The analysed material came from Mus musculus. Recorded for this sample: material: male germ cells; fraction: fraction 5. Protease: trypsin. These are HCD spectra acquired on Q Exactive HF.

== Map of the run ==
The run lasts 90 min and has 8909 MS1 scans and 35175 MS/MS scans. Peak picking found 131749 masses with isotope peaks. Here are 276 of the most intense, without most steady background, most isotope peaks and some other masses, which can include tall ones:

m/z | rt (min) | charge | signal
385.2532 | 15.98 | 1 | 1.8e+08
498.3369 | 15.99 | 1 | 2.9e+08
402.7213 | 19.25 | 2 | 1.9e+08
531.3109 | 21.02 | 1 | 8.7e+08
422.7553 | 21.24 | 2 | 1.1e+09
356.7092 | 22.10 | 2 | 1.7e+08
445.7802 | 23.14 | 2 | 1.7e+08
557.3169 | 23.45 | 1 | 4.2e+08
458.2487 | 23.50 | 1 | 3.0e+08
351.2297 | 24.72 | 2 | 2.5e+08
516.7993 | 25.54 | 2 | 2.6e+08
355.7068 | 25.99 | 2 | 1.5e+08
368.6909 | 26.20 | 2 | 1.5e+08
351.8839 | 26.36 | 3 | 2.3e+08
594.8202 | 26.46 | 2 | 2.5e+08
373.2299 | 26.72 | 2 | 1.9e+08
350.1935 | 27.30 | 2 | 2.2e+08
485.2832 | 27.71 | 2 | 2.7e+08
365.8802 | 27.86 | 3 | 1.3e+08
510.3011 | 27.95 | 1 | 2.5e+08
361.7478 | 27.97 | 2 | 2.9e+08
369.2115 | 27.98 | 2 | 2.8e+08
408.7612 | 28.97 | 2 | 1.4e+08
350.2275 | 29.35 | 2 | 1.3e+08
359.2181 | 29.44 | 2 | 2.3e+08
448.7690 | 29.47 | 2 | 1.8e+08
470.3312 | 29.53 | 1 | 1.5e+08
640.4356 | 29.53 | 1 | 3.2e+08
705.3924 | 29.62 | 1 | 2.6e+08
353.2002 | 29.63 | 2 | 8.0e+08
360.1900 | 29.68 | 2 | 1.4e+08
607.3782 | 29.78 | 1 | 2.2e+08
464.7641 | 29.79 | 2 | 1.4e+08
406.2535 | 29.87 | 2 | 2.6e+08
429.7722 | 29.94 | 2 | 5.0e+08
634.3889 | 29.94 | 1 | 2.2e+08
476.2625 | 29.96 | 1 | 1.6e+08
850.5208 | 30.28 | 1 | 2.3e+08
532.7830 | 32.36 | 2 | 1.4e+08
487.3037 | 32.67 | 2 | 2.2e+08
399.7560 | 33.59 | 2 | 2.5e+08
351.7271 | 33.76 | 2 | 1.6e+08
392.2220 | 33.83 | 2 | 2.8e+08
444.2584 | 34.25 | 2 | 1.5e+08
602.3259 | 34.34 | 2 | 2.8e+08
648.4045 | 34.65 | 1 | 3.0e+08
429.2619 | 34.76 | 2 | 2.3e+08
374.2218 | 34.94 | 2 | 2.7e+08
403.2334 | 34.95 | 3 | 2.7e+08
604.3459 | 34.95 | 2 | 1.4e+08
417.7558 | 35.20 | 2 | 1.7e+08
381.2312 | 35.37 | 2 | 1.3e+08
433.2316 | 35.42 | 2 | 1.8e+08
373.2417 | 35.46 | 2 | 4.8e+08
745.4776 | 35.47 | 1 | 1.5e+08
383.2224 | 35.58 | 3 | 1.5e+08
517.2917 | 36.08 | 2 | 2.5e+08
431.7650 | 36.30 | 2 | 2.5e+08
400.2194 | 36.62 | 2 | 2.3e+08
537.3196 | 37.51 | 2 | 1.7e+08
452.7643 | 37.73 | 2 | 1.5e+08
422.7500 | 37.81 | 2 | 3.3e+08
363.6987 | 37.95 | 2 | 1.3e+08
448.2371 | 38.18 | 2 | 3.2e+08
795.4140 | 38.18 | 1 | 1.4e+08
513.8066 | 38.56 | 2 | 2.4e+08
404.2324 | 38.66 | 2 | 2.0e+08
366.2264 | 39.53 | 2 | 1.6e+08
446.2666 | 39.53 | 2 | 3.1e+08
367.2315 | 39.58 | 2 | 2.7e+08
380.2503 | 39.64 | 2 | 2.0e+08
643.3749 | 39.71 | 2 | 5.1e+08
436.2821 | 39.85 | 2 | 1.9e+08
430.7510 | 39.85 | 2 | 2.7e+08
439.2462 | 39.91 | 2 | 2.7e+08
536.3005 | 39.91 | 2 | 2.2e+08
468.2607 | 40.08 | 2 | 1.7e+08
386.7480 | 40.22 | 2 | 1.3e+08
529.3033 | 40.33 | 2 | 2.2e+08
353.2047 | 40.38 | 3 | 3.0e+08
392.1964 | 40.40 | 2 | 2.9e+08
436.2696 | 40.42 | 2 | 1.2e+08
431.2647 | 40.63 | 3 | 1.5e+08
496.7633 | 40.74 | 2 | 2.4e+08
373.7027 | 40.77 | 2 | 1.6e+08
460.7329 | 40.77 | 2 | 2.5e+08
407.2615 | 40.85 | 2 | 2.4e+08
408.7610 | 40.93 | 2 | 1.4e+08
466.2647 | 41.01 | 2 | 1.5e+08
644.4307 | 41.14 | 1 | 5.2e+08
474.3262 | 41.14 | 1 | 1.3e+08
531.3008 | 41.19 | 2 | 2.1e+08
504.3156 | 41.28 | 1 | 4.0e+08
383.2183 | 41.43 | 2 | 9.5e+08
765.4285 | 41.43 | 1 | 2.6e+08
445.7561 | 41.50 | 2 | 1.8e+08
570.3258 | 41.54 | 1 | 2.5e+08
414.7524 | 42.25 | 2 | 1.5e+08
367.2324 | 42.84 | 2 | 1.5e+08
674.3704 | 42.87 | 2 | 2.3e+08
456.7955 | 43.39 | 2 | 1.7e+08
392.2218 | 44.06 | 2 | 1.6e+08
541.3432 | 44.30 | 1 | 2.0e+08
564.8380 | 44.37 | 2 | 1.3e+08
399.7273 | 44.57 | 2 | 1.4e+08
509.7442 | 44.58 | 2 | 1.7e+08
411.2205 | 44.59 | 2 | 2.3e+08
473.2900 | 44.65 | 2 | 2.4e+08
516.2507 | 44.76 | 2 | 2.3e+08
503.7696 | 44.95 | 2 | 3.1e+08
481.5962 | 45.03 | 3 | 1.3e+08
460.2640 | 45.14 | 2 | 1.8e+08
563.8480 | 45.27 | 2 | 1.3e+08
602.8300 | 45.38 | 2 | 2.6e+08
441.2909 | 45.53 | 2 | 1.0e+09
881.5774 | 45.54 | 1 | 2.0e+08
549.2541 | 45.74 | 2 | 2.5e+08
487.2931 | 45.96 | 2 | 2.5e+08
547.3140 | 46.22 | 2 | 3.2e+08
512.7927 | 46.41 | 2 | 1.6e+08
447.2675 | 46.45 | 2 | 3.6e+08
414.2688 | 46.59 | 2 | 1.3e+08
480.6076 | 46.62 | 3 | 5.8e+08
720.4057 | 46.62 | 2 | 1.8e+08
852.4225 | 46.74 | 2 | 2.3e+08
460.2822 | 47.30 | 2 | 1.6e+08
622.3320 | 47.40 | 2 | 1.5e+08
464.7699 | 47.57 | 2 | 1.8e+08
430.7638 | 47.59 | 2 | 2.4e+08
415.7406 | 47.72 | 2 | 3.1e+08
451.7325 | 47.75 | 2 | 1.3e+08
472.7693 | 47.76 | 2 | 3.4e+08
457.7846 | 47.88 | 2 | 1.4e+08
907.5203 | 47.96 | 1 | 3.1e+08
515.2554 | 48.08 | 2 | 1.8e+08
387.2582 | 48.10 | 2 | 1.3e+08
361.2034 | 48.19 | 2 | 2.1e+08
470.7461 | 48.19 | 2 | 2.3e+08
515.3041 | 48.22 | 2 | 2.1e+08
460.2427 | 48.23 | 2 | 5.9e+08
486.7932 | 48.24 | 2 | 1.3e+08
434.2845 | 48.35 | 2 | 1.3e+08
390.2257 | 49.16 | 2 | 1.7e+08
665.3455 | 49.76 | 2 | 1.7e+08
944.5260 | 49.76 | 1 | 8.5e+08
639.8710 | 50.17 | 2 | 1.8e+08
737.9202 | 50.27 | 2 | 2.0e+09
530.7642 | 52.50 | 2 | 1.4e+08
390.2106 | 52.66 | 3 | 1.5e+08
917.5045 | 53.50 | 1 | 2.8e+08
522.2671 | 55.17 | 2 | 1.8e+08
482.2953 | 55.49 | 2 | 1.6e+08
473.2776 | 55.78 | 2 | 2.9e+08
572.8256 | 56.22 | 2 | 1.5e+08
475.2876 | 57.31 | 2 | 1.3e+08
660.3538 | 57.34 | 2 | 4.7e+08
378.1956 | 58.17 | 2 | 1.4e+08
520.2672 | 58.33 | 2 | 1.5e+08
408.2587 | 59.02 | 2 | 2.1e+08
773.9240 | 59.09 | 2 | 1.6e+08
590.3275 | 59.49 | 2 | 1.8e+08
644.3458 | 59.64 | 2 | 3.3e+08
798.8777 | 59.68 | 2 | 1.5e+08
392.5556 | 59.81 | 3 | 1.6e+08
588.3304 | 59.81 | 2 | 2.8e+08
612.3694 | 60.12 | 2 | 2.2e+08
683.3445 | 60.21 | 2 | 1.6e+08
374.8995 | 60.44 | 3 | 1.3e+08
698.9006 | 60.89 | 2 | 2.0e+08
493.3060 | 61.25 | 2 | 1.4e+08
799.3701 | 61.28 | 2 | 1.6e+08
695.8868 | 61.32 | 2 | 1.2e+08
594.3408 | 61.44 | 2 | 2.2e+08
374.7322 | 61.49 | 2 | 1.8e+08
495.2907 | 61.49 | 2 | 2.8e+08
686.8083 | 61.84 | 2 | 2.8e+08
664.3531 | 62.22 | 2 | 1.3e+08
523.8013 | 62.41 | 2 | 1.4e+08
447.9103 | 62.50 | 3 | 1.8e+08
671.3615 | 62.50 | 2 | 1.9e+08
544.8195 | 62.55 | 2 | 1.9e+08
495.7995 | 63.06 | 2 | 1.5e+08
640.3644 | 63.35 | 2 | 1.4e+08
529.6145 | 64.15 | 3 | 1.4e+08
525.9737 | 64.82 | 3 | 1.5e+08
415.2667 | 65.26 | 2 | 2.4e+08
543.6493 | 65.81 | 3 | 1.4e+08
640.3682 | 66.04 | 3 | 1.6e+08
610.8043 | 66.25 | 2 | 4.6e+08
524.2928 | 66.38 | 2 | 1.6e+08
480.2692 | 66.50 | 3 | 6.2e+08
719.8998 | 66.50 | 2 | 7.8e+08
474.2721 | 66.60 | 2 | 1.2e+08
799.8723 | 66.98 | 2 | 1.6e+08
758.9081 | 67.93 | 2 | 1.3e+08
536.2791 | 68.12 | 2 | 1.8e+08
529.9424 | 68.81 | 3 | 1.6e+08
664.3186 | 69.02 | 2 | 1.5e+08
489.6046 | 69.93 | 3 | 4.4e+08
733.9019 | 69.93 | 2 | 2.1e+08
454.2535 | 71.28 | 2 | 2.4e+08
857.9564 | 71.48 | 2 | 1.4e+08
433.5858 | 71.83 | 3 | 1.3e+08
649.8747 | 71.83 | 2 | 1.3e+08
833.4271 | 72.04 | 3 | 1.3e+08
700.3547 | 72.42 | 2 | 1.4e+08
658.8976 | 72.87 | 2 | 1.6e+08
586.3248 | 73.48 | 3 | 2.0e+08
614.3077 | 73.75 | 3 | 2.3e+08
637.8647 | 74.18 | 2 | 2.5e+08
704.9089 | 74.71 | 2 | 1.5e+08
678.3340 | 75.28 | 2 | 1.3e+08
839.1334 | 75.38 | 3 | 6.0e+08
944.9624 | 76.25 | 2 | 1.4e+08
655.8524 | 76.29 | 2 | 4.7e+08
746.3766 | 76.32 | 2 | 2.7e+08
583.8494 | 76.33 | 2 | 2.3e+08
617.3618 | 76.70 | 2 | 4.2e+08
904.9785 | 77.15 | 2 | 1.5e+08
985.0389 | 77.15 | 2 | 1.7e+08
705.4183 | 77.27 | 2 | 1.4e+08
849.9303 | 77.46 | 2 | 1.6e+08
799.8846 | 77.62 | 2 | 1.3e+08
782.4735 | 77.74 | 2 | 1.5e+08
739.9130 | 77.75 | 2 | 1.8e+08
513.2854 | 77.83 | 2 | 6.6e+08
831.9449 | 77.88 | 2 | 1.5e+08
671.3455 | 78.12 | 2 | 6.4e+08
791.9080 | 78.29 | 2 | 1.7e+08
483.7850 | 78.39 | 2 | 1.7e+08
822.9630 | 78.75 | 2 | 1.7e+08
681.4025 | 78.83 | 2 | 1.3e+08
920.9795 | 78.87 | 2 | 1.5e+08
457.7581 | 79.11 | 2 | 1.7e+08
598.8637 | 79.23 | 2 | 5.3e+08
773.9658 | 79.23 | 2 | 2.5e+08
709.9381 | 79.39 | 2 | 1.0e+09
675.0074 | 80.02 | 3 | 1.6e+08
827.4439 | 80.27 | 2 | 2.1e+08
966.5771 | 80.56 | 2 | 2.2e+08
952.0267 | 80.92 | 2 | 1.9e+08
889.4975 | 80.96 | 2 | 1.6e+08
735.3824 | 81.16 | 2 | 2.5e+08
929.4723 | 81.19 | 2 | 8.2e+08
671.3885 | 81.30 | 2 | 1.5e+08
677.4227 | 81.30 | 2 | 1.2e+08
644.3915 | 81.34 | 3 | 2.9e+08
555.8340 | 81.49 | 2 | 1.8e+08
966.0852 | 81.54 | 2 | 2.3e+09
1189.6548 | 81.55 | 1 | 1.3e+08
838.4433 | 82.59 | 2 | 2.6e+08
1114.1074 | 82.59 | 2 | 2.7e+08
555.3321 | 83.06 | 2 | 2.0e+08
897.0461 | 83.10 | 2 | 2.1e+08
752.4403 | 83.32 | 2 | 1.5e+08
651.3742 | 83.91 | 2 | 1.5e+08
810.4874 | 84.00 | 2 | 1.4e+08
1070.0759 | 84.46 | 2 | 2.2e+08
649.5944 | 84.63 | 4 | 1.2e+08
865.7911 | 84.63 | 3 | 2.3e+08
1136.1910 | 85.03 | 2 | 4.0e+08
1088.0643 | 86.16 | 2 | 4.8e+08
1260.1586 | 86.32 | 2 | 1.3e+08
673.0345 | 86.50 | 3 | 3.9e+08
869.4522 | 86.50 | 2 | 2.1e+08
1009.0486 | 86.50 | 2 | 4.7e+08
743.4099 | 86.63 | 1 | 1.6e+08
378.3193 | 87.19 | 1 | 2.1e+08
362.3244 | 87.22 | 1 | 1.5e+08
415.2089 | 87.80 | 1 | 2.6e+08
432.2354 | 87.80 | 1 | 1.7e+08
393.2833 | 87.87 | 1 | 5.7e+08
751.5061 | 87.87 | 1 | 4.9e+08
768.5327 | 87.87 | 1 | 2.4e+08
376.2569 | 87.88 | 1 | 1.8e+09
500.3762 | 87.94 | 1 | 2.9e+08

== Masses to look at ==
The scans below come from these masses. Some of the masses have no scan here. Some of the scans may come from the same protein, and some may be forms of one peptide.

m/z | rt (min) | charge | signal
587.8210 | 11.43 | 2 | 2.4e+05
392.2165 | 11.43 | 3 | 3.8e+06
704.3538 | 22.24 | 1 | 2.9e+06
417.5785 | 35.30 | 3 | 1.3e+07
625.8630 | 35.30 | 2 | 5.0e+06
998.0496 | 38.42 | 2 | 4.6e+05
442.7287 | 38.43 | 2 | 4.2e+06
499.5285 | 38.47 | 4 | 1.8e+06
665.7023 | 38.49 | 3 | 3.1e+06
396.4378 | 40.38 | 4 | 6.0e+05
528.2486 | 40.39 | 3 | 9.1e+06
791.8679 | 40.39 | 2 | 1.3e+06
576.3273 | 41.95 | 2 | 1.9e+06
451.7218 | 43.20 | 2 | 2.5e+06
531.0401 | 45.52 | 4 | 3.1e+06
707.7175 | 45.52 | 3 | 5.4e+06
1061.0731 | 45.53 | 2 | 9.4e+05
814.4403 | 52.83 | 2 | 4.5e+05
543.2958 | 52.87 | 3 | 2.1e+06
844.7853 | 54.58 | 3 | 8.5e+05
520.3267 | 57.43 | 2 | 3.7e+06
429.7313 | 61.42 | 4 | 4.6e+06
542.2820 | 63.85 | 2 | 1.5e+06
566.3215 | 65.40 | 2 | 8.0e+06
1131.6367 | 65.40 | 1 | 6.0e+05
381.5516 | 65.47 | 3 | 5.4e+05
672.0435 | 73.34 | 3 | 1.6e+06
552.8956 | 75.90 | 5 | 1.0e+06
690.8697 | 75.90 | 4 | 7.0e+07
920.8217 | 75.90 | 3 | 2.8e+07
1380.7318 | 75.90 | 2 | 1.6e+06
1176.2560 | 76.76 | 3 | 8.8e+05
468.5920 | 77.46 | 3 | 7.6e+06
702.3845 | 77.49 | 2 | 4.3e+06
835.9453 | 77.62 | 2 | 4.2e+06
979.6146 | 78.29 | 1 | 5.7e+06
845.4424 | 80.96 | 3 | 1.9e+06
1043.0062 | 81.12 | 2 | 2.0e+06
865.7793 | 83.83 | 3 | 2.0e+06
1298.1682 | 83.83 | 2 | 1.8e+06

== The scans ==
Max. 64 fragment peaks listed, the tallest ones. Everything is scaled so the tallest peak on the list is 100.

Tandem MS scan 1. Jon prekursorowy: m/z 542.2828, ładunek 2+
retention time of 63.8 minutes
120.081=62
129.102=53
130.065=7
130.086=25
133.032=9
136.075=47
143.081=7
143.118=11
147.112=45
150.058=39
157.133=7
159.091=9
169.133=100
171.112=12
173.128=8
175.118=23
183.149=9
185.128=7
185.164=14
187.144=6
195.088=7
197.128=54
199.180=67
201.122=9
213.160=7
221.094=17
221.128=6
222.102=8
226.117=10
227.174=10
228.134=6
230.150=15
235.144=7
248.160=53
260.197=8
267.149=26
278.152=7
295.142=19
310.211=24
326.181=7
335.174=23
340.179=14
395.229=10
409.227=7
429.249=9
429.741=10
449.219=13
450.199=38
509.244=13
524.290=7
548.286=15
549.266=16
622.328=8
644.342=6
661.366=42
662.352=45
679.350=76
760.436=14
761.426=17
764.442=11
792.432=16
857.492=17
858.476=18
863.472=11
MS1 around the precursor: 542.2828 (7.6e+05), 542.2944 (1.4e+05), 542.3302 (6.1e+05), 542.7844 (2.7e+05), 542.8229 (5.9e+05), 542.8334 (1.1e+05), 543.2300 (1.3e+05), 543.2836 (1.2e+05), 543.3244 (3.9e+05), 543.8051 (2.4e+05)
Labelled peaks:
y1 +M	150.06
y2 +A	221.09
b2 +HG	195.09
b6	509.24
b7 +L	622.33
b8 +G	679.35
b8^2+	340.18
b9 +L	792.43
b10 +A	863.47
a9	764.44
Candidates:
1) HGGSLGLGLAAM [confident]
From: 26S proteasome non-ATPase regulatory subunit 1 (Psmd1, Q3TXS7)

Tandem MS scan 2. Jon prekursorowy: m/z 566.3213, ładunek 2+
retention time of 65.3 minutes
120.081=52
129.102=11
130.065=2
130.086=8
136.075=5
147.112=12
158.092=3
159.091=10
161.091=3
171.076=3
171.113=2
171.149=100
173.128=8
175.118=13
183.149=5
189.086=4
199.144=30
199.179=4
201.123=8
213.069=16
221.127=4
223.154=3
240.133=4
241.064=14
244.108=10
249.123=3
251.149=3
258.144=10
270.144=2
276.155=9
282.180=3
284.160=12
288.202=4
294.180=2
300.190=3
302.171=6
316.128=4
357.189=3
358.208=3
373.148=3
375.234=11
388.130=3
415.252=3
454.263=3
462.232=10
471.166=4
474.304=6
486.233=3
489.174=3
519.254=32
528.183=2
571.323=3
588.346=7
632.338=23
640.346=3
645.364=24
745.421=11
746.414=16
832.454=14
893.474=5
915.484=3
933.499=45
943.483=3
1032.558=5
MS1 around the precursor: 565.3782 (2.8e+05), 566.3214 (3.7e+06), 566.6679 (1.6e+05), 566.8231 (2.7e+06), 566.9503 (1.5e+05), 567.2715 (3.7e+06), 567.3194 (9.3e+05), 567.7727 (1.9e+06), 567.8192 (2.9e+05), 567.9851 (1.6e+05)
Labelled peaks:
y1 +K	147.11
y2 +E	276.16
y3 +W	462.23
y4 +G	519.25
y5 +L	632.34
y6 +L	745.42
y7 +S	832.45
y8 +T	933.50
b2 +VV	199.14
b3 +T	300.19
y1-18	129.10
y1-17	130.09
y2-18	258.14
y8-18	915.48
b3-18	282.18
a2	171.15
int. TS-28	161.09
int. TS-18	171.08
int. LG	171.11
int. VT-28	173.13
int. TS	189.09
int. VT	201.12
int. GW	244.11
int. TSL-18	284.16
int. TSL	302.17
int. WE	316.13
int. LGW	357.19
int. GWE	373.15
int. TSLL	415.25
int. LGWE	486.23
immonium W	159.09
Candidates:
1) VVTSLLGWEK [confident]
From: RNA helicase Mov10l1 (Mov10l1, Q99MV5)

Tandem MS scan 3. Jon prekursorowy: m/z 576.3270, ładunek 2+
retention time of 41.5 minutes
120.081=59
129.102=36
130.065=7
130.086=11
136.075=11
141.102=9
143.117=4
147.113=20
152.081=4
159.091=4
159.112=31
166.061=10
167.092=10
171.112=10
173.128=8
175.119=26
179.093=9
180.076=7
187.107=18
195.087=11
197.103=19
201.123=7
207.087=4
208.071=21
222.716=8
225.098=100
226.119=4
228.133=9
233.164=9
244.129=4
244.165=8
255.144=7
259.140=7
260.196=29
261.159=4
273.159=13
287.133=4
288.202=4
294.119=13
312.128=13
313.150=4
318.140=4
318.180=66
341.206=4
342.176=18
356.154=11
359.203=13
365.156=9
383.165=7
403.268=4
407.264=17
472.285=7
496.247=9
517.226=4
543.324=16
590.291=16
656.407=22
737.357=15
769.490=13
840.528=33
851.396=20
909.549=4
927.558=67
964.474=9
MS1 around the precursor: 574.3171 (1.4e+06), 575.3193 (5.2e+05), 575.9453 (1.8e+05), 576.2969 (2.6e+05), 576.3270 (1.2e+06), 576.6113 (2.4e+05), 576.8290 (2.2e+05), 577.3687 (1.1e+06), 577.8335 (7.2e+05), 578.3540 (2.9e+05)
Labelled peaks:
y1 +R	175.12
y3 +PS	359.20
y4 +L	472.29
y5 +A	543.32
y6 +L	656.41
y7 +L	769.49
y8 +A	840.53
y9 +S	927.56
b2 +SH	225.10
b3 +S	312.13
b4 +A	383.17
b5 +L	496.25
y3-17	342.18
y9-18	909.55
b2-18	207.09
b3-18	294.12
b4-18	365.16
a2	197.10
Candidates:
1) SHSALLALPSR [confident]
From: RNA helicase Mov10l1 (Mov10l1, Q99MV5)

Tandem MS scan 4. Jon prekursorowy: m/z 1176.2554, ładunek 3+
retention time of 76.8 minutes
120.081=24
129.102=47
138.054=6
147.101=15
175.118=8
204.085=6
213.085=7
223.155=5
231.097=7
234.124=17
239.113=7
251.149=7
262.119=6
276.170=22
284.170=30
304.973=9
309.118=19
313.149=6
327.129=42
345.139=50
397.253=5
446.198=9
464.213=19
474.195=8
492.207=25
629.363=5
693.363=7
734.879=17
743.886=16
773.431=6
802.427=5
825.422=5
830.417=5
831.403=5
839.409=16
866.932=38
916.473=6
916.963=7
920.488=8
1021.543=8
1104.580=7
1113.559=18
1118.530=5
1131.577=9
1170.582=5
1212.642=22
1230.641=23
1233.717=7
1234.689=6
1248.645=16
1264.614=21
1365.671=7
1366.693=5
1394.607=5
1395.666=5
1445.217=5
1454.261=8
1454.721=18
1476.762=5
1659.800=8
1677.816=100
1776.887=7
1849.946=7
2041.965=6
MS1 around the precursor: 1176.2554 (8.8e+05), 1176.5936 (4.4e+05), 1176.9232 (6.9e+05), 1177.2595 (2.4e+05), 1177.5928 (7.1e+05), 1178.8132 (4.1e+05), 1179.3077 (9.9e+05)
Labelled peaks:
y2 +HK	284.17
y3 +I	397.25
y6 +TFQ	773.43
y7 +F	920.49
y8 +T	1021.54
y11 +GGE	1264.61
y12 +T	1365.67
y15 +PSQ	1677.82
y15^2+	839.41
y16 +V	1776.89
b2 +ET	231.10
b3 +N	345.14
b4 +F	492.21
b11	1248.65
b12^2+ +H	693.36
b13^2+ +T	743.89
b14^2+ +Y	825.42
b16 +TV	1849.95
y1-18	129.10
y15-18	1659.80
y15-18^2+	830.42
y26-18^2+	1445.22
b2-18	213.09
b3-18	327.13
b4-18	474.20
b10-17	1118.53
b11-18	1230.64
b13-18^2+	734.88
b15-18^2+	866.93
b16-18^2+	916.47
b16-17^2+	916.96
a4	464.21
parent-17^3+	1170.58
int. LH-28	223.16
int. NF-28	234.12
int. HT	239.11
int. LH	251.15
int. NF	262.12
int. FK	276.17
int. PSQ	313.15
int. PFGTLL	629.36
immonium F	120.08
Candidates:
1) ETNFKPFGTLLHTYTVPSQTGGETFTFQIHK [confident]
From: Histone acetyltransferase type B catalytic subunit (Hat1, Q8BY71)

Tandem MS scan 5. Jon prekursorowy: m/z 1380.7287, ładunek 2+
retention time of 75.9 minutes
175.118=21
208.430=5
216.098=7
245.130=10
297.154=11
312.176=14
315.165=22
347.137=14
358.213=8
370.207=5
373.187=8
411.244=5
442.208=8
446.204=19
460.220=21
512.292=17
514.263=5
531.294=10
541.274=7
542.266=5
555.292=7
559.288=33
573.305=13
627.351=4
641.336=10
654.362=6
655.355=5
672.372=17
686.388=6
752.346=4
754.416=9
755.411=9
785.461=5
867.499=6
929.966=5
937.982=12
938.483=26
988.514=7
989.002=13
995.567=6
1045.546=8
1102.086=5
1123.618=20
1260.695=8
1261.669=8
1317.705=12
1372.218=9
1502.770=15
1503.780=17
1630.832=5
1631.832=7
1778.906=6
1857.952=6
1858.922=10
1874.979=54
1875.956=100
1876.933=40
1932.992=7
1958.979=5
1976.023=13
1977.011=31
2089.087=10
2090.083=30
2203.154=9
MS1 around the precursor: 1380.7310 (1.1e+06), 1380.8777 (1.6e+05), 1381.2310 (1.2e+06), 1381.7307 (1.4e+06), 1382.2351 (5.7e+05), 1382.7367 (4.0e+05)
Labelled peaks:
y1 +R	175.12
y2 +H	312.18
y3 +V	411.24
y4 +T	512.29
y5 +E	641.34
y6 +L	754.42
y7 +L	867.50
y8 +Q	995.57
y10 +GA	1123.62
y11 +H	1260.70
y12 +G	1317.71
y14 +GQ	1502.77
y15 +Q	1630.83
y17 +PF	1874.98
y17^2+	937.98
y18 +T	1976.02
y18^2+	988.51
y19 +L	2089.09
b3 +VSQ	315.17
b4 +M	446.20
b5 +L	559.29
b6 +I	672.37
b7 +L	785.46
y17-17	1857.95
y18-17	1958.98
b3-18	297.15
b5-18	541.27
b5-17	542.27
b6-18	654.36
b6-17	655.36
b18-18	1875.96
b18-17	1876.93
b18-18^2+	938.48
a5	531.29
parent-17^2+	1372.22
int. SQ	216.10
int. ML	245.13
int. SQM	347.14
int. MLI	358.21
int. GAQL	370.21
int. QML	373.19
int. SQML	460.22
y14 M+1	1503.78
y15 M+1	1631.83
y18 M+1	1977.01
Candidates:
1) VSQMLILTPFQGQGHGAQLLETVHR [confident]
From: Histone acetyltransferase type B catalytic subunit (Hat1, Q8BY71)

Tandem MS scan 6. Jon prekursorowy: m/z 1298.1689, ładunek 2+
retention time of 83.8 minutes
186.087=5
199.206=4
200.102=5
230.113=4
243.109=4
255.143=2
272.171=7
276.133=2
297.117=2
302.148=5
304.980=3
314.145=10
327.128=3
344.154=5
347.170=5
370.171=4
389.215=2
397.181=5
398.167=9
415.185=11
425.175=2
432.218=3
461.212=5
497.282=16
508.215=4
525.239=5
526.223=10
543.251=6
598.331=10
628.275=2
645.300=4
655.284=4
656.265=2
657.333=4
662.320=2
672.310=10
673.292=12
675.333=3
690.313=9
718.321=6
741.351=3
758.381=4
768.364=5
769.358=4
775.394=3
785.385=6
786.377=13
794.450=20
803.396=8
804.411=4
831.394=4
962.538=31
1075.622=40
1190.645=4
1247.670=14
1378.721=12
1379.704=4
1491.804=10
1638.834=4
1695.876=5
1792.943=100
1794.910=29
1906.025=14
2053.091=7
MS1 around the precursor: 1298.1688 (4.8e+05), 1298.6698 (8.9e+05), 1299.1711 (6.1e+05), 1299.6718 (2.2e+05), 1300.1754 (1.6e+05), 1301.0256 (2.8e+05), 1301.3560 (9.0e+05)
Labelled peaks:
y2 +PR	272.17
y4 +PQ	497.28
y5 +T	598.33
y7 +PV	794.45
y9 +PA	962.54
y10 +L	1075.62
y11 +D	1190.65
y12 +G	1247.67
y13 +M	1378.72
y14 +L	1491.80
y16 +GF	1695.88
y17 +P	1792.94
y18 +L	1906.03
y19 +F	2053.09
b3 +TGA	230.11
b4 +N	344.15
b6 +AQ	543.25
b7 +F	690.31
b8 +L	803.40
y2-17	255.14
b4-17	327.13
b5-18	397.18
b5-17	398.17
b6-18	525.24
b6-17	526.22
b7-18	672.31
b7-17	673.29
b8-18	785.39
b8-17	786.38
a7	662.32
int. AN	186.09
int. AQ	200.10
int. GAN	243.11
int. QF	276.13
int. PGF	302.15
int. NAQ	314.15
int. AQF	347.17
int. QFL	389.22
int. NAQF	461.21
Candidates:
1) TGANAQFLPGFLMGDLPAPVTPQPR [confident]
From: Nucleoporin NUP35 (Nup35, Q8R4R6)

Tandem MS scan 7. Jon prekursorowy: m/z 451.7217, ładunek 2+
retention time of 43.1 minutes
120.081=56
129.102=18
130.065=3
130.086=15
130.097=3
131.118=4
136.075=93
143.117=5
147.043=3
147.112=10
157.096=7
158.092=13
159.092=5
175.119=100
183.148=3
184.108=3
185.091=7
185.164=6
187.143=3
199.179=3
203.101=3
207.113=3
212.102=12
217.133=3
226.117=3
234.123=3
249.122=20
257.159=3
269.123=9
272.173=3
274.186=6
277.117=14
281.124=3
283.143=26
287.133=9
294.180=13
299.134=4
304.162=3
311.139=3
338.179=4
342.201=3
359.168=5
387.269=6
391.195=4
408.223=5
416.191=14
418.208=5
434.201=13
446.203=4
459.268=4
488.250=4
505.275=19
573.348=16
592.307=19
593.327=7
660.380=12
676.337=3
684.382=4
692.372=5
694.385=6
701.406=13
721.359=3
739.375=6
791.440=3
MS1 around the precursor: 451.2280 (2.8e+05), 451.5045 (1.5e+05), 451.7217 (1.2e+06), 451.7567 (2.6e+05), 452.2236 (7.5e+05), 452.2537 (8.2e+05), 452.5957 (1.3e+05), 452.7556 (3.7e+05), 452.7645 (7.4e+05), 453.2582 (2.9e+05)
Labelled peaks:
y1 +K	147.11
y2 +F	294.18
y3 +N	408.22
y4 +P	505.28
y5 +S	592.31
y6 +F	739.38
b2 +YF	311.14
y1-18	129.10
y1-17	130.09
y3-17	391.20
y4-17	488.25
y6-18	721.36
a2	283.14
int. SP-28	157.10
int. PN-28	184.11
int. SP	185.09
int. PN	212.10
int. SPN-18	281.12
int. SPN	299.13
int. PNF	359.17
int. FSPN	446.20
immonium F	120.08
immonium Y	136.08
Candidates:
1) YFSPNFK [confident]
From: Phosphatidylinositol 3,4,5-trisphosphate 3-phosphatase and dual-specificity protein phosphatase PTEN (Pten, O08586)

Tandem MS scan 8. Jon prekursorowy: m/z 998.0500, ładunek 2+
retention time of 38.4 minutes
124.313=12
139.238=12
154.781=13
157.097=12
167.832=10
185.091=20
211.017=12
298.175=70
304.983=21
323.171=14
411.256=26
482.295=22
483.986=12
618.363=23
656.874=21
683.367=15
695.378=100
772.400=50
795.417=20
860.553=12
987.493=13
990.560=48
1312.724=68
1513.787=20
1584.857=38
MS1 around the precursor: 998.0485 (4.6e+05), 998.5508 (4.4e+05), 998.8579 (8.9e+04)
Labelled peaks:
y6	695.38
y9 +PVV	990.56
y12 +PPQ	1312.72
y12^2+	656.87
y15 +GGS	1513.79
y16 +A	1584.86
b2 +SP	185.09
b3 +L	298.18
b4 +L	411.26
b5 +A	482.30
b8 +GGS	683.37
a2	157.10
int. PPQ	323.17
Candidates:
1) SPLLAGGSPPQPVVPAHKDK [fairly confident]
From: Nucleoporin NUP35 (Nup35, Q8R4R6)

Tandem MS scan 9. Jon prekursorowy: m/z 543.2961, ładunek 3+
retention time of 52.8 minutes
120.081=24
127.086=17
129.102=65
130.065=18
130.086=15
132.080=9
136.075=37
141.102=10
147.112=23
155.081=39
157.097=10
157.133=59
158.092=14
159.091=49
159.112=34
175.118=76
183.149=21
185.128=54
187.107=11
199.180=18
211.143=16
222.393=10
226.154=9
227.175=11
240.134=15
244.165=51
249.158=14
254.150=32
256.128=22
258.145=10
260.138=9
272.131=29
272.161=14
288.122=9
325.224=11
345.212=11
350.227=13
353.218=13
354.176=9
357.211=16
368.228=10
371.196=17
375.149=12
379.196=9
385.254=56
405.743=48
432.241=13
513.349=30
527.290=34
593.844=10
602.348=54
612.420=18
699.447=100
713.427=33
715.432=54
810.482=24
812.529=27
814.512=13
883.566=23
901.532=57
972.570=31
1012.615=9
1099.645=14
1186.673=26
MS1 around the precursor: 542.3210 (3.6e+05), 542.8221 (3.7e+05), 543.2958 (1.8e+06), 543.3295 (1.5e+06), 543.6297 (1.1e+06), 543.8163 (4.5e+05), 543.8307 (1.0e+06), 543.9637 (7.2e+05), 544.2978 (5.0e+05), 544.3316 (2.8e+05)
Labelled peaks:
y1 +R	175.12
y3 +PL	385.25
y4 +K	513.35
y5 +V	612.42
y6 +S	699.45
y6^2+	350.23
y7 +I	812.53
y8 +A	883.57
y9 +E	1012.62
y10 +S	1099.65
y11 +S	1186.67
y11^2+	593.84
b2 +PG	155.08
b3 +T	256.13
y1-17	158.09
y3-17	368.23
a2	127.09
int. AIS-18	254.15
int. AIS	272.16
int. VKP	325.22
int. SSEA	375.15
immonium W	159.09
Candidates:
1) PGTWSSEAISVKPLR [confident]
From: RNA helicase Mov10l1 (Mov10l1, Q99MV5)

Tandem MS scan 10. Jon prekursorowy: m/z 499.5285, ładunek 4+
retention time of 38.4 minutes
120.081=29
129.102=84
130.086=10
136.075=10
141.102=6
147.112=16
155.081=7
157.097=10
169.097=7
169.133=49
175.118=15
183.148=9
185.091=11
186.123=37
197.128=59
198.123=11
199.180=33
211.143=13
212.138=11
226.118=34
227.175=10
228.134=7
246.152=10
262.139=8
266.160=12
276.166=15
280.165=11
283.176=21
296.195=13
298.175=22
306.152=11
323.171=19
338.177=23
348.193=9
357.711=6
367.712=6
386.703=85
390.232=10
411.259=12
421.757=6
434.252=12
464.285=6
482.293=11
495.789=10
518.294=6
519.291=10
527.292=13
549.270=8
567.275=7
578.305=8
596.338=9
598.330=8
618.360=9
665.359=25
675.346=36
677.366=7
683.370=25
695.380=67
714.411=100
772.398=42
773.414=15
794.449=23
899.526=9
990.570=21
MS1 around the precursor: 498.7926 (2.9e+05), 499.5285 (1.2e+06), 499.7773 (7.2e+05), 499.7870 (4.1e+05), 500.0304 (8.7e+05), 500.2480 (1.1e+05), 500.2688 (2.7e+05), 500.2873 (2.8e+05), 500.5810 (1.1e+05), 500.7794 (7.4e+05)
The same neutral mass as scan 8, at another charge and at about the same time. Shared peaks include that scan's b2, b3, b4, b5, b8, y6 and y9.
Labelled peaks:
y1 +K	147.11
y2 +D	262.14
y3 +K	390.23
y4 +H	527.29
y5 +A	598.33
y6 +P	695.38
y6^2+	348.19
y7 +V	794.45
y9 +PV	990.57
y9^2+	495.79
b2 +SP	185.09
b3 +L	298.18
b4 +L	411.26
b5 +A	482.29
b7 +GG	596.34
b8 +S	683.37
y1-18	129.10
y1-17	130.09
y6-18	677.37
b3-18	280.17
b5-18	464.29
b8-18	665.36
a2	157.10
int. PVV	296.20
int. PAH	306.15
int. PPQ	323.17
int. PAHK	434.25
int. PPQPV	519.29
int. PPQPVV	618.36
Candidates:
1) SPLLAGGSPPQPVVPAHKDK [confident]
From: Nucleoporin NUP35 (Nup35, Q8R4R6)

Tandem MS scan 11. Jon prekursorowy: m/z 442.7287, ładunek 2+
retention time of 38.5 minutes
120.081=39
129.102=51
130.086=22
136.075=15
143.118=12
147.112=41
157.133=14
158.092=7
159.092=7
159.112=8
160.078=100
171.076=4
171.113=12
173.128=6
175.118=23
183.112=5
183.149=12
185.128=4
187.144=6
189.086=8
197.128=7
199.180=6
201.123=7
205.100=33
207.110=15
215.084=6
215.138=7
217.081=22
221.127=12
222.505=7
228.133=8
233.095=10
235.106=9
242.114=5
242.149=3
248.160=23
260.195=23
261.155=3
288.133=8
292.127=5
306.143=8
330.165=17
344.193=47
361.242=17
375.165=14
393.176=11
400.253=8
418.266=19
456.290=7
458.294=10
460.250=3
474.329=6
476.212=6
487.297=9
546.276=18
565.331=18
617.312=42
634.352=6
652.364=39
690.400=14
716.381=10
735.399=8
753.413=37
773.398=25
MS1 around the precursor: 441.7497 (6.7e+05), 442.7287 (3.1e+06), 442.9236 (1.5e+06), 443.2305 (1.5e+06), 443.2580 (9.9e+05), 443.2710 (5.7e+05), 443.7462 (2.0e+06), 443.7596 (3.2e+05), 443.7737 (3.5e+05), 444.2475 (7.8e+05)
Labelled peaks:
y1 +K	147.11
y2 +L	260.20
y3 +T	361.24
y4 +G	418.27
y5 +F	565.33
y6 +S	652.36
y7 +T	753.41
b2 +MT	233.10
y1-18	129.10
y1-17	130.09
y4-18	400.25
y4-17^2+	201.12
y6-18	634.35
y7-18	735.40
b2-18	215.08
a2	205.10
a3	292.13
int. FGT-18	288.13
int. FGT	306.14
int. TSFG	393.18
immonium F	120.08
Candidates:
1) MTSFGTLK [confident]
From: RNA helicase Mov10l1 (Mov10l1, Q99MV5)

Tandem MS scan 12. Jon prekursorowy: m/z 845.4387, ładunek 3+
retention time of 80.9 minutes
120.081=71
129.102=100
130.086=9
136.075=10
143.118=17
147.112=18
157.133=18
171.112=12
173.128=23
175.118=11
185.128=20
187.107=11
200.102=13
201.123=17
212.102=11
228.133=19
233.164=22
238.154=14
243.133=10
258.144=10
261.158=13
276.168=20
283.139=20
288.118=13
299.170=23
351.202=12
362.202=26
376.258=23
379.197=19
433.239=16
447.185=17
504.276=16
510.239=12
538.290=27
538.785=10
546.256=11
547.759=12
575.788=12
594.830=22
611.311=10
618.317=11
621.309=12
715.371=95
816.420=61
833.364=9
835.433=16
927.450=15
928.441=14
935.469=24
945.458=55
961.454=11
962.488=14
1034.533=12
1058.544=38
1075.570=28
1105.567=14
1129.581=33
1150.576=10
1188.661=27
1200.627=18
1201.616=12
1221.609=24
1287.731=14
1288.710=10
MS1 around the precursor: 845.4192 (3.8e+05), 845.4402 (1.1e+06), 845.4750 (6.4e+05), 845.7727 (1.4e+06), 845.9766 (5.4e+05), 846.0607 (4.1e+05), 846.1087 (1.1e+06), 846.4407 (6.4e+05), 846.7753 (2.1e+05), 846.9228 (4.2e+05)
Labelled peaks:
y1 +K	147.11
y3 +SQ	362.20
y4 +A	433.24
y5 +A	504.28
y6 +N	618.32
y7 +P	715.37
y8 +T	816.42
y9 +E	945.46
y10 +L	1058.54
y11 +A	1129.58
y12 +A	1200.63
b2 +LF	261.16
b7	835.43
b10 +VTD	1150.58
b10^2+	575.79
b11 +A	1221.61
b11^2+	611.31
y1-18	129.10
y1-17	130.09
y2-17	258.14
y9-18	927.45
y9-17	928.44
a2	233.16
int. AL-28	157.13
int. VT-28	173.13
int. AL	185.13
int. VT	201.12
int. PN	212.10
int. LE	243.13
int. FK	276.17
int. PNA	283.14
int. TDA	288.12
int. PSFD	447.19
int. PSFDV	546.26
immonium F	120.08
Candidates:
1) LFKPSFDVTDALAALETPNAASQK [confident]
From: DNA topoisomerase 2-binding protein 1 (Topbp1, Q6ZQF0)

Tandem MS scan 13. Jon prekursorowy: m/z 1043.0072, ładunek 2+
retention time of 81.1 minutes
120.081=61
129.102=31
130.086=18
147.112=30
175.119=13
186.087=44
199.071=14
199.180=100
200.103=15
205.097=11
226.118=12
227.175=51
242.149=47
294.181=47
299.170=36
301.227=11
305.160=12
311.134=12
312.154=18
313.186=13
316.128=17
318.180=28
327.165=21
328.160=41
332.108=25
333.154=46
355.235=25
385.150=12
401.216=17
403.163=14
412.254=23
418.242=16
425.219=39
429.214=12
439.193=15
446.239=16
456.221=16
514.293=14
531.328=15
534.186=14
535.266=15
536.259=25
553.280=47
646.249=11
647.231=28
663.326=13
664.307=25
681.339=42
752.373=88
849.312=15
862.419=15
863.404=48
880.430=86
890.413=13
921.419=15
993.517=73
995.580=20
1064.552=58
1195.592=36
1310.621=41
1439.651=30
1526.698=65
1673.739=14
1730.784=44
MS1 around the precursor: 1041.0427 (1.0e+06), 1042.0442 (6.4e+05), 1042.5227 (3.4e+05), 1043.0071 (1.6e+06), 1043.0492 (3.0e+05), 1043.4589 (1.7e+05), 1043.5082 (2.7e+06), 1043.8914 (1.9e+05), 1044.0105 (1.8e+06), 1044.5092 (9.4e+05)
Labelled peaks:
y1 +K	147.11
y2 +F	294.18
y3 +M	425.22
y4 +Q	553.28
y5 +Q	681.34
y6 +A	752.37
y7 +Q	880.43
y8 +I	993.52
y9 +A	1064.55
y10 +M	1195.59
y11 +D	1310.62
y12 +E	1439.65
y13 +S	1526.70
y15 +GF	1730.78
b2 +LL	227.18
b3 +Q	355.24
b4 +G	412.25
b8	890.41
y1-18	129.10
y1-17	130.09
y4-18	535.27
y4-17	536.26
y5-17	664.31
y7-17	863.40
y16-17^2+	921.42
a2	199.18
int. QG	186.09
int. QA	200.10
int. GF	205.10
int. LQ	242.15
int. LQG	299.17
int. AIQ	313.19
int. QAQ	328.16
int. SED	332.11
int. QGF	333.15
int. LQGF	446.24
int. QAQQ	456.22
immonium F	120.08
Candidates:
1) LLQGFSEDMAIQAQQMFK [confident]
From: Histone acetyltransferase type B catalytic subunit (Hat1, Q8BY71)

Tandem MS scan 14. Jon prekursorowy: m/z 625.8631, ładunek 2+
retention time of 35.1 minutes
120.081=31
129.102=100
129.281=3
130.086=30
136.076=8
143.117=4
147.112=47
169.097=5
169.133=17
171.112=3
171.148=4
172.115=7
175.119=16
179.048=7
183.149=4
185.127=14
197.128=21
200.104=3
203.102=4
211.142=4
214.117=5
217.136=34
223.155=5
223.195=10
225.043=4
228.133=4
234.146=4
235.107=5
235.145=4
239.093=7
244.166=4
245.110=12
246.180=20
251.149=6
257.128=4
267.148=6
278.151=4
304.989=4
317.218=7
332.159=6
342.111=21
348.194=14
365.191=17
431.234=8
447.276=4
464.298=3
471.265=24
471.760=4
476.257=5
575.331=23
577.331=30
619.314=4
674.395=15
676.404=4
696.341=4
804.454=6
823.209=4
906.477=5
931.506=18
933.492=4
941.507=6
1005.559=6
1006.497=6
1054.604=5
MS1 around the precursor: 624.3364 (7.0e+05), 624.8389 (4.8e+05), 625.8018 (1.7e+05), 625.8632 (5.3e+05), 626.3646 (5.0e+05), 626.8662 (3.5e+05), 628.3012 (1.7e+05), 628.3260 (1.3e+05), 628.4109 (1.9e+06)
Labelled peaks:
y1 +K	147.11
y2 +V	246.18
y3 +A	317.22
y5 +PY	577.33
y6 +V	676.40
y7 +Q	804.45
y8 +H	941.51
y8^2+	471.27
y9 +L	1054.60
b2 +VP	197.13
b4 +LH	447.28
b5 +Q	575.33
b6 +V	674.40
b9 +PYA	1005.56
y1-18	129.10
y1-17	130.09
a2	169.13
int. PYA	332.16
int. HQV	365.19
int. PLHQ	476.26
immonium Y	136.08
Candidates:
1) VPLHQVPYAVK [confident]
From: Nucleolar protein 6 (Nol6, Q8R5K4)

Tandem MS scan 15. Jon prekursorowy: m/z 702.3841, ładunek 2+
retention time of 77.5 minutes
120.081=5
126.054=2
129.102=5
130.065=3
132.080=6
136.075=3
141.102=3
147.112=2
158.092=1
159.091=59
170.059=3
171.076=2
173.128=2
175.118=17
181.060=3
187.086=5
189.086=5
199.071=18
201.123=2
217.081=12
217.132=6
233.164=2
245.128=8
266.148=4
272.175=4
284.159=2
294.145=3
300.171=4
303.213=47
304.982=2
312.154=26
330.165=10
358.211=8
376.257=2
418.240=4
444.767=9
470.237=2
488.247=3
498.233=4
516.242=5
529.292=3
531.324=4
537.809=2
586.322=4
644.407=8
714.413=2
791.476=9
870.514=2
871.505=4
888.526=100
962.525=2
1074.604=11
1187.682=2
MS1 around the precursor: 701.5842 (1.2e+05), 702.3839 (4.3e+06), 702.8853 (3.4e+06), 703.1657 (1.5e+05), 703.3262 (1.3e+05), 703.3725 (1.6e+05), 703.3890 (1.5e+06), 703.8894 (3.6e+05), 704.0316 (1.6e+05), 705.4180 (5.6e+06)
Labelled peaks:
y1 +R	175.12
y2 +K	303.21
y3 +D	418.24
y4 +I	531.32
y5 +L	644.41
y6 +F	791.48
y7 +P	888.53
y7^2+	444.77
y8 +W	1074.60
y8^2+	537.81
y9 +L	1187.68
b2 +ES	217.08
b3 +L	330.17
b4 +W	516.24
y1-17	158.09
y7-18	870.51
y7-17	871.51
y8-17^2+	529.29
b2-18	199.07
b3-18	312.15
b4-18	498.23
a2	189.09
a4	488.25
int. SL-28	173.13
int. SL	201.12
int. PF-28	217.13
int. PF	245.13
int. LW-28	272.18
int. LW	300.17
int. PFL	358.21
int. PFLID	586.32
int. PFLIDK	714.41
immonium F	120.08
immonium W	159.09
Candidates:
1) ESLWPFLIDKR [confident]
From: Methionine adenosyltransferase 2 subunit beta (Mat2b, Q99LB6)

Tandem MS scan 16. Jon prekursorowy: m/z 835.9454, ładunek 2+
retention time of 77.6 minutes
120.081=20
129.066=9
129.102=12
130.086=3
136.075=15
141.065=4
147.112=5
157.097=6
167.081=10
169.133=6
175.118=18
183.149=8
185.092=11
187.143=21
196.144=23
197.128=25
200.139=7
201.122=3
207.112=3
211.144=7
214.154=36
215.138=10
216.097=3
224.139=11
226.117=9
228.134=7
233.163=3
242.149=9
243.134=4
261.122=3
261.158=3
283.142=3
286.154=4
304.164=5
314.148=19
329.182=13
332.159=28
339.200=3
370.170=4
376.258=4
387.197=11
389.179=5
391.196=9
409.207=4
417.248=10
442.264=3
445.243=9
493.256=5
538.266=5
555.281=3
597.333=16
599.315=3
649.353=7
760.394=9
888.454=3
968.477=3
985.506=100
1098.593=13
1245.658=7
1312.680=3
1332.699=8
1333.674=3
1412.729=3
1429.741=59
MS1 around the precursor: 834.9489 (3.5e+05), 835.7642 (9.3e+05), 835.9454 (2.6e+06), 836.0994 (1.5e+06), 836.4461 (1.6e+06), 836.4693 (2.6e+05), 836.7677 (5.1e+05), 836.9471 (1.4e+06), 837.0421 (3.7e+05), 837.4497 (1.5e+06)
Labelled peaks:
y1 +R	175.12
y3 +PD	387.20
y5 +PI	597.33
y6 +Y	760.39
y7 +Q	888.45
y8 +P	985.51
y8^2+	493.26
y9 +L	1098.59
y10 +F	1245.66
y11 +S	1332.70
y12 +P	1429.74
b2 +QL	242.15
b3 +P	339.20
y3-17	370.17
y8-17	968.48
b2-18	224.14
b4-17	409.21
a2	214.15
int. PS-28	157.10
int. PS-18	167.08
int. LP-28	183.15
int. PS	185.09
int. LP	211.14
int. PQ	226.12
int. FL-28	233.16
int. YP	261.12
int. FL	261.16
int. PSF-18	314.15
int. PSF	332.16
int. PQY	389.18
int. LPSF	445.24
int. PQYPI	599.32
immonium F	120.08
immonium Y	136.08
Candidates:
1) QLPSFLPQYPIPDR [confident]
From: RNA helicase Mov10l1 (Mov10l1, Q99MV5)

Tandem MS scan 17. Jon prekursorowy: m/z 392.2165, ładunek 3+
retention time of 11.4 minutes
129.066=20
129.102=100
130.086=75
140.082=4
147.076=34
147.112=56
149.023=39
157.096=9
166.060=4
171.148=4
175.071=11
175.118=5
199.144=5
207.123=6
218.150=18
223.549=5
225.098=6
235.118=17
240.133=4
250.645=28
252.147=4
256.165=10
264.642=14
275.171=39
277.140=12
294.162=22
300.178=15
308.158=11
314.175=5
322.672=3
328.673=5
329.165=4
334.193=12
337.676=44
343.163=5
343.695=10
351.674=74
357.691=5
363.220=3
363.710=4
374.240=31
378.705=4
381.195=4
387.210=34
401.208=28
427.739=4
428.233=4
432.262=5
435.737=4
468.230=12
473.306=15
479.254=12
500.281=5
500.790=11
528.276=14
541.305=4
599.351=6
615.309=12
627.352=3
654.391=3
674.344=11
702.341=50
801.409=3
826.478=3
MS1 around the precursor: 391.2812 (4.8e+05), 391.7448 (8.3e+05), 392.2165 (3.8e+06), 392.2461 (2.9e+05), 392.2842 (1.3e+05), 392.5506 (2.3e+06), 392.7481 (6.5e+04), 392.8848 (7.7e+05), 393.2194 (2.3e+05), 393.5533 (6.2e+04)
Labelled peaks:
y1 +K	147.11
y2 +A	218.15
y3 +G	275.17
y4 +V	374.24
y5 +V	473.31
y8^2+ +RPH	432.26
y9^2+ +H	500.79
b2 +SS	175.07
b4 +HR	468.23
b6 +PH	702.34
b6^2+	351.67
b7 +V	801.41
b7^2+	401.21
b9^2+ +VG	479.25
y1-18	129.10
y1-17	130.09
b6-17^2+	343.16
a2	147.08
a6	674.34
int. GA	129.07
int. VG	157.10
int. VV-28	171.15
int. VV	199.14
int. PH-28	207.12
int. SH	225.10
int. PH	235.12
int. VVG	256.17
int. SHR	381.20
int. HRPH	528.28
Candidates:
1) SSHRPHVVGAK [confident]
From: DNA topoisomerase 2-binding protein 1 (Topbp1, Q6ZQF0)

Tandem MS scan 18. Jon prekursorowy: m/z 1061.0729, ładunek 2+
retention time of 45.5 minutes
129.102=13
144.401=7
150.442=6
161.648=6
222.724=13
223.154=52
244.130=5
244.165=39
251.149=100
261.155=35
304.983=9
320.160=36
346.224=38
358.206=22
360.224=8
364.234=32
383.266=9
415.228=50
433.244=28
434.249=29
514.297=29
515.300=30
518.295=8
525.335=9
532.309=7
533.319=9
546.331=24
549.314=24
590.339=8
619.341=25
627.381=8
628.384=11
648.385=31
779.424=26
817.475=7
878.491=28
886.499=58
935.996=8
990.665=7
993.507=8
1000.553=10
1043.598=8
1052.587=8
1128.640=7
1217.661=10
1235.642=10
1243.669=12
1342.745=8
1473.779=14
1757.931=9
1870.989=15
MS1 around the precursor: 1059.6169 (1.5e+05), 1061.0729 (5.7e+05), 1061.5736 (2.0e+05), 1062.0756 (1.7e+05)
Labelled peaks:
y2 +NK	261.16
y3 +V	360.22
y5 +SA	518.30
y6 +T	619.34
y9 +PGI	886.50
y10 +N	1000.55
y11 +K	1128.64
y12 +D	1243.67
y13 +V	1342.75
y14 +M	1473.78
y17 +GQV	1757.93
y18 +I	1870.99
y18^2+	936.00
b2 +HL	251.15
b3 +I	364.23
b5 +GQ	549.31
b6 +V	648.39
b7 +M	779.42
b8 +V	878.49
b9 +D	993.51
b11 +KN	1235.64
y1-18	129.10
y2-17	244.13
b3-18	346.22
b11-18	1217.66
a2	223.15
Candidates:
1) HLIGQVMVDKNPGITSAVNK [confident]
From: tRNA (guanine(37)-N(1))-methyltransferase (Trmt5, Q9D0C4)

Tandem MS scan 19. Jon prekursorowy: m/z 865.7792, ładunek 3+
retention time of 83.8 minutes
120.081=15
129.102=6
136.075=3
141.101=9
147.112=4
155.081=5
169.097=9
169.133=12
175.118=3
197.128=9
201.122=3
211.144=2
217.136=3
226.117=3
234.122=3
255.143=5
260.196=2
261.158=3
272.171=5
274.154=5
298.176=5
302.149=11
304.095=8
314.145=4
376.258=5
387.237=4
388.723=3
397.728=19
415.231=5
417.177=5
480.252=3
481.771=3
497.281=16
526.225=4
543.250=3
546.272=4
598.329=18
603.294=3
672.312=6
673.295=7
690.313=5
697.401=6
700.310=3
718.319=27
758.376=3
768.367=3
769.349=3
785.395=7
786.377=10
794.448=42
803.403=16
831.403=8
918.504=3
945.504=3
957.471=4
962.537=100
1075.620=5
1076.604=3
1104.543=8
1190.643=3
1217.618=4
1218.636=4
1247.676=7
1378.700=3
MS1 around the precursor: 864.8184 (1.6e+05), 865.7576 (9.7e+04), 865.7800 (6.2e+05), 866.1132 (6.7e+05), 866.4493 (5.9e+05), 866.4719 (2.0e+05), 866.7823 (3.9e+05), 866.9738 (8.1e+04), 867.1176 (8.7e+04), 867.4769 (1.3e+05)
Same neutral mass as scan 6, at another charge and at about the same time. Recurring here: that scan's y4, y5, y7, y9, y10, y11, y12 and y13.
Labelled peaks:
y1 +R	175.12
y2 +P	272.17
y4 +PQ	497.28
y5 +T	598.33
y6 +V	697.40
y7 +P	794.45
y7^2+	397.73
y9 +PA	962.54
y9^2+	481.77
y10 +L	1075.62
y11 +D	1190.64
y12 +G	1247.68
y13 +M	1378.70
b6	543.25
b7 +F	690.31
b8 +L	803.40
b10 +PG	957.47
b11 +F	1104.54
b12 +L	1217.62
y2-17	255.14
y4-17	480.25
y7-18^2+	388.72
y9-17	945.50
b6-17	526.23
b7-18	672.31
b7-17	673.30
b8-18	785.40
b8-17	786.38
int. PA-28	141.10
int. PG	155.08
int. PA	169.10
int. PV-28	169.13
int. PV	197.13
int. VT	201.12
int. LP	211.14
int. PQ	226.12
int. FL	261.16
int. PVT	298.18
int. PGF	302.15
int. MGD	304.10
int. NAQ	314.15
int. FLPG	415.23
int. LMGD	417.18
int. PGFLM	546.27
int. PGFLMG	603.29
immonium F	120.08
Candidates:
1) TGANAQFLPGFLMGDLPAPVTPQPR [confident]
From: Nucleoporin NUP35 (Nup35, Q8R4R6)

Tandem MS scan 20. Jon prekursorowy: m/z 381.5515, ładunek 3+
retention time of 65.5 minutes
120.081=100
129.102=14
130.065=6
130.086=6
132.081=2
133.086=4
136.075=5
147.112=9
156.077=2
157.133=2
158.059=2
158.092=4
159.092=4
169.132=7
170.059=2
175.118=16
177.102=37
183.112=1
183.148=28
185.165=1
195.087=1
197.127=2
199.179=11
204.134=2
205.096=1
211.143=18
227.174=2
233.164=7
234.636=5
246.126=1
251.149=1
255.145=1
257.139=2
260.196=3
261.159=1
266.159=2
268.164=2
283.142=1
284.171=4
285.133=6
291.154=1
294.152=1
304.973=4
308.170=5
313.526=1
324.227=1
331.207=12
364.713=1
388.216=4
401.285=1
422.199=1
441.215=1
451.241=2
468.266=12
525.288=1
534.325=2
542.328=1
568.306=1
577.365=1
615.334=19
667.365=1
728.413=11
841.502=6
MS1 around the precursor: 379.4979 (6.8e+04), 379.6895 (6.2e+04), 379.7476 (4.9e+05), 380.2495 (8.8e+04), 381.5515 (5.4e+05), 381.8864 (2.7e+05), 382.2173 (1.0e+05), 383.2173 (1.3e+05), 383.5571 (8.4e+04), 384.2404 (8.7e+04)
Labelled peaks:
y1 +R	175.12
y3 +GV	331.21
y4 +H	468.27
y4^2+	234.64
y5 +F	615.33
y5^2+	308.17
y6 +I	728.41
y6^2+	364.71
y7 +L	841.50
b2 +GF	205.10
y1-17	158.09
y4-17	451.24
a2	177.10
int. PL-28	183.15
int. HG	195.09
int. LI-28	199.18
int. PL	211.14
int. LI	227.17
int. IF-28	233.16
int. FH-28	257.14
int. IF	261.16
int. FH	285.13
int. PLI	324.23
immonium F	120.08
Candidates:
1) GFPLIFHGVR [confident]
From: RNA helicase Mov10l1 (Mov10l1, Q99MV5)

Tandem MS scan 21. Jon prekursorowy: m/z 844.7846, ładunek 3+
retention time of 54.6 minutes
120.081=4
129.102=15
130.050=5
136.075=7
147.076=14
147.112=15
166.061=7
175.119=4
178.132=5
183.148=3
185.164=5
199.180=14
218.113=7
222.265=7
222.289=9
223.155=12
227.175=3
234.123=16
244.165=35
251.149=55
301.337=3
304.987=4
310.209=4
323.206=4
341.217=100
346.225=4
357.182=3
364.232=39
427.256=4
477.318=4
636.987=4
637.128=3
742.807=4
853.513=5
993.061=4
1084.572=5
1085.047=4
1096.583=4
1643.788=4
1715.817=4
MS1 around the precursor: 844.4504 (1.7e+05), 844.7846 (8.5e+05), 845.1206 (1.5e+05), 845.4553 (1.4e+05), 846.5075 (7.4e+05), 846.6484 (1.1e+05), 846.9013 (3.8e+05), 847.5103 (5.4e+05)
Labelled peaks:
y1 +K	147.11
y2 +P	244.17
y3 +P	341.22
y19^2+	1084.57
b2 +LH	251.15
b3 +L	364.23
b4 +L	477.32
y1-18	129.10
y3-18	323.21
b3-18	346.23
a2	223.16
int. LL-28	199.18
int. LL	227.18
Candidates:
1) LHLLAHSRPPVPEWSINQDPPK at M+1 [fairly confident]
From: Nucleolar protein 6 (Nol6, Q8R5K4)

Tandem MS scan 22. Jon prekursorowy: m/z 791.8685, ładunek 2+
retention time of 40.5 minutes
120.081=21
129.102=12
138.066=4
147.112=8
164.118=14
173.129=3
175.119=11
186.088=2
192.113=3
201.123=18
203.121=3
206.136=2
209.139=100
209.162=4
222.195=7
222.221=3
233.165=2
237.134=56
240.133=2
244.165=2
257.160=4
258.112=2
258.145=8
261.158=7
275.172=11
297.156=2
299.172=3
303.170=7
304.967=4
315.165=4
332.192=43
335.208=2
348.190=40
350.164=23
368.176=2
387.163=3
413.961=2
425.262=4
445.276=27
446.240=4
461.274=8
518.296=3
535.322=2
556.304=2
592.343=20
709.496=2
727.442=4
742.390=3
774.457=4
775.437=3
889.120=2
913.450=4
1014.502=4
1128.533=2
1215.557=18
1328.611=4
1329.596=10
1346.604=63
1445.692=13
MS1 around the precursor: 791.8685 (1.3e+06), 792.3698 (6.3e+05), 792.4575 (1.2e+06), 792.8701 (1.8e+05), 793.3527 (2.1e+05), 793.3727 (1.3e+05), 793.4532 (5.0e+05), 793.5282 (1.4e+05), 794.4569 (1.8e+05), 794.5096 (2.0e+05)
Labelled peaks:
y1 +R	175.12
y3 +HI	425.26
y4 +M	556.30
y5 +W	742.39
y7 +GN	913.45
y8 +T	1014.50
y9 +N	1128.53
y10 +S	1215.56
y11 +M	1346.60
y12 +V	1445.69
b2 +HV	237.13
b3 +M	368.18
y11-18	1328.61
y11-17	1329.60
b3-18	350.16
a2	209.14
int. NTGN	387.16
Candidates:
1) HVMSNTGNWMHIR [confident]
From: Nucleoporin NUP35 (Nup35, Q8R4R6)

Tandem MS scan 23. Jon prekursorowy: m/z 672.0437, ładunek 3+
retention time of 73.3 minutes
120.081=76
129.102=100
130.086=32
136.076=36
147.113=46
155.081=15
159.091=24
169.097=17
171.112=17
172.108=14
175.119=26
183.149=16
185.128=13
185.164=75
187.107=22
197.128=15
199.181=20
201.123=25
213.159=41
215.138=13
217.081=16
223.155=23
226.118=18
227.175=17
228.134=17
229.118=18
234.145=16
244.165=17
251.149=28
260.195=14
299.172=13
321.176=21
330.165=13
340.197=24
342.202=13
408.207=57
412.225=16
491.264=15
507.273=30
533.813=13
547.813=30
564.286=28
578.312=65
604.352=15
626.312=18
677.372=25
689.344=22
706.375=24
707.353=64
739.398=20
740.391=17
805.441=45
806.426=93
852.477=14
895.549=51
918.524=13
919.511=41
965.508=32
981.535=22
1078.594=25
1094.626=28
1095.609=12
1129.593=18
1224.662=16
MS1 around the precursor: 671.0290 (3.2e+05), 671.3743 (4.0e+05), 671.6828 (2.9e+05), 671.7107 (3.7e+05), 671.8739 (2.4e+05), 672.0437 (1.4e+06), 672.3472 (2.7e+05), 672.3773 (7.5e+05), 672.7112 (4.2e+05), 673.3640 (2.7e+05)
Labelled peaks:
y1 +K	147.11
y7	895.55
y10 +DDV	1224.66
b2 +HL	251.15
b5 +AQN	564.29
b6 +L	677.37
y1-18	129.10
y1-17	130.09
a2	223.16
immonium W	159.09
Candidates:
1) HLAQNLIDDVPVRPLWK [fairly confident]
From: Transient receptor potential cation channel subfamily M member 7 (Trpm7, Q923J1)

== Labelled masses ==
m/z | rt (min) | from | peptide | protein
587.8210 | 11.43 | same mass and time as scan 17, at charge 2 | SSHRPHVVGAK | Topbp1
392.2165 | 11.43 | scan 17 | SSHRPHVVGAK | Topbp1
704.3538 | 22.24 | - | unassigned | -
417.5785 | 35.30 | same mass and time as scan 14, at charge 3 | VPLHQVPYAVK | Nol6
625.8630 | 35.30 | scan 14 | VPLHQVPYAVK | Nol6
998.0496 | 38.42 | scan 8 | SPLLAGGSPPQPVVPAHKDK | Nup35
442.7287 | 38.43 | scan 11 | MTSFGTLK | Mov10l1
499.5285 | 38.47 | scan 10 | SPLLAGGSPPQPVVPAHKDK | Nup35
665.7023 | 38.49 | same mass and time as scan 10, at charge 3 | SPLLAGGSPPQPVVPAHKDK | Nup35
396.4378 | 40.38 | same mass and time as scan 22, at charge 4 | HVMSNTGNWMHIR | Nup35
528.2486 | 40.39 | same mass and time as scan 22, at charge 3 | HVMSNTGNWMHIR | Nup35
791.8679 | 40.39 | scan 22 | HVMSNTGNWMHIR | Nup35
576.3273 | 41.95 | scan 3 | SHSALLALPSR | Mov10l1
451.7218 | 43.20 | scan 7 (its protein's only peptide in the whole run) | YFSPNFK | Pten (rests on one peptide)
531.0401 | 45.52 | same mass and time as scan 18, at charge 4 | HLIGQVMVDKNPGITSAVNK | Trmt5
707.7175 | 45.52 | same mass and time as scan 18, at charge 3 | HLIGQVMVDKNPGITSAVNK | Trmt5
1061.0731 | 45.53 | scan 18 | HLIGQVMVDKNPGITSAVNK | Trmt5
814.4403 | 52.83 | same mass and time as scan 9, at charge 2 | PGTWSSEAISVKPLR | Mov10l1
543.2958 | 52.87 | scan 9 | PGTWSSEAISVKPLR | Mov10l1
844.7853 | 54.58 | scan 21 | LHLLAHSRPPVPEWSINQDPPK at M+1 | Nol6
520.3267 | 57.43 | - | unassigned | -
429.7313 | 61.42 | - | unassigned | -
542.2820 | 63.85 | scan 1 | HGGSLGLGLAAM | Psmd1
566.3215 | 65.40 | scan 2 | VVTSLLGWEK | Mov10l1
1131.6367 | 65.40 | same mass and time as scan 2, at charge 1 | VVTSLLGWEK | Mov10l1
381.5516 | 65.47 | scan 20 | GFPLIFHGVR | Mov10l1
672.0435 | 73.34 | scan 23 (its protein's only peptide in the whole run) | HLAQNLIDDVPVRPLWK | Trpm7 (rests on one peptide)
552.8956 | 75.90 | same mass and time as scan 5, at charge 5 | VSQMLILTPFQGQGHGAQLLETVHR | Hat1
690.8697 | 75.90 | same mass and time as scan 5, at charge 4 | VSQMLILTPFQGQGHGAQLLETVHR | Hat1
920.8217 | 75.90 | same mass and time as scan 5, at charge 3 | VSQMLILTPFQGQGHGAQLLETVHR | Hat1
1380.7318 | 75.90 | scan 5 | VSQMLILTPFQGQGHGAQLLETVHR | Hat1
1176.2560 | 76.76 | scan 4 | ETNFKPFGTLLHTYTVPSQTGGETFTFQIHK | Hat1
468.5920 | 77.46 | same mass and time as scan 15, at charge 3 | ESLWPFLIDKR | Mat2b
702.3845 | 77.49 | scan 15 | ESLWPFLIDKR | Mat2b
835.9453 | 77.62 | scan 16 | QLPSFLPQYPIPDR | Mov10l1
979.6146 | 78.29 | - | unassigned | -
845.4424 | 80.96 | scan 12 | LFKPSFDVTDALAALETPNAASQK | Topbp1
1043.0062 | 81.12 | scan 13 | LLQGFSEDMAIQAQQMFK | Hat1
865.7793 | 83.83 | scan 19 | TGANAQFLPGFLMGDLPAPVTPQPR | Nup35
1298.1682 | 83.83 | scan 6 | TGANAQFLPGFLMGDLPAPVTPQPR | Nup35

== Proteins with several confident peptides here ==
- Scans 2, 3, 9, 11, 16 and 20: 6 peptides of RNA helicase Mov10l1 (Mov10l1, Q99MV5). These scans cover residues 114-128, 224-231, 430-443, 976-986, 1001-1010 and 1015-1024 of its 1187 residues.
- Scans 4, 5 and 13: 3 peptides of Histone acetyltransferase type B catalytic subunit (Hat1, Q8BY71). These scans cover residues 130-160, 235-259 and 302-319 of its 416 residues.
- Scans 6, 8, 10, 19 and 22: 3 peptides of Nucleoporin NUP35 (Nup35, Q8R4R6). These scans cover residues 28-52, 66-85 and 201-213 of its 325 residues.
- Scans 12 and 17: 2 peptides of DNA topoisomerase 2-binding protein 1 (Topbp1, Q6ZQF0). These scans cover residues 414-424 and 835-858 of its 1515 residues.
- Scans 14 and 21: 2 peptides of Nucleolar protein 6 (Nol6, Q8R5K4). These scans cover residues 148-158 and 528-549 of its 1152 residues.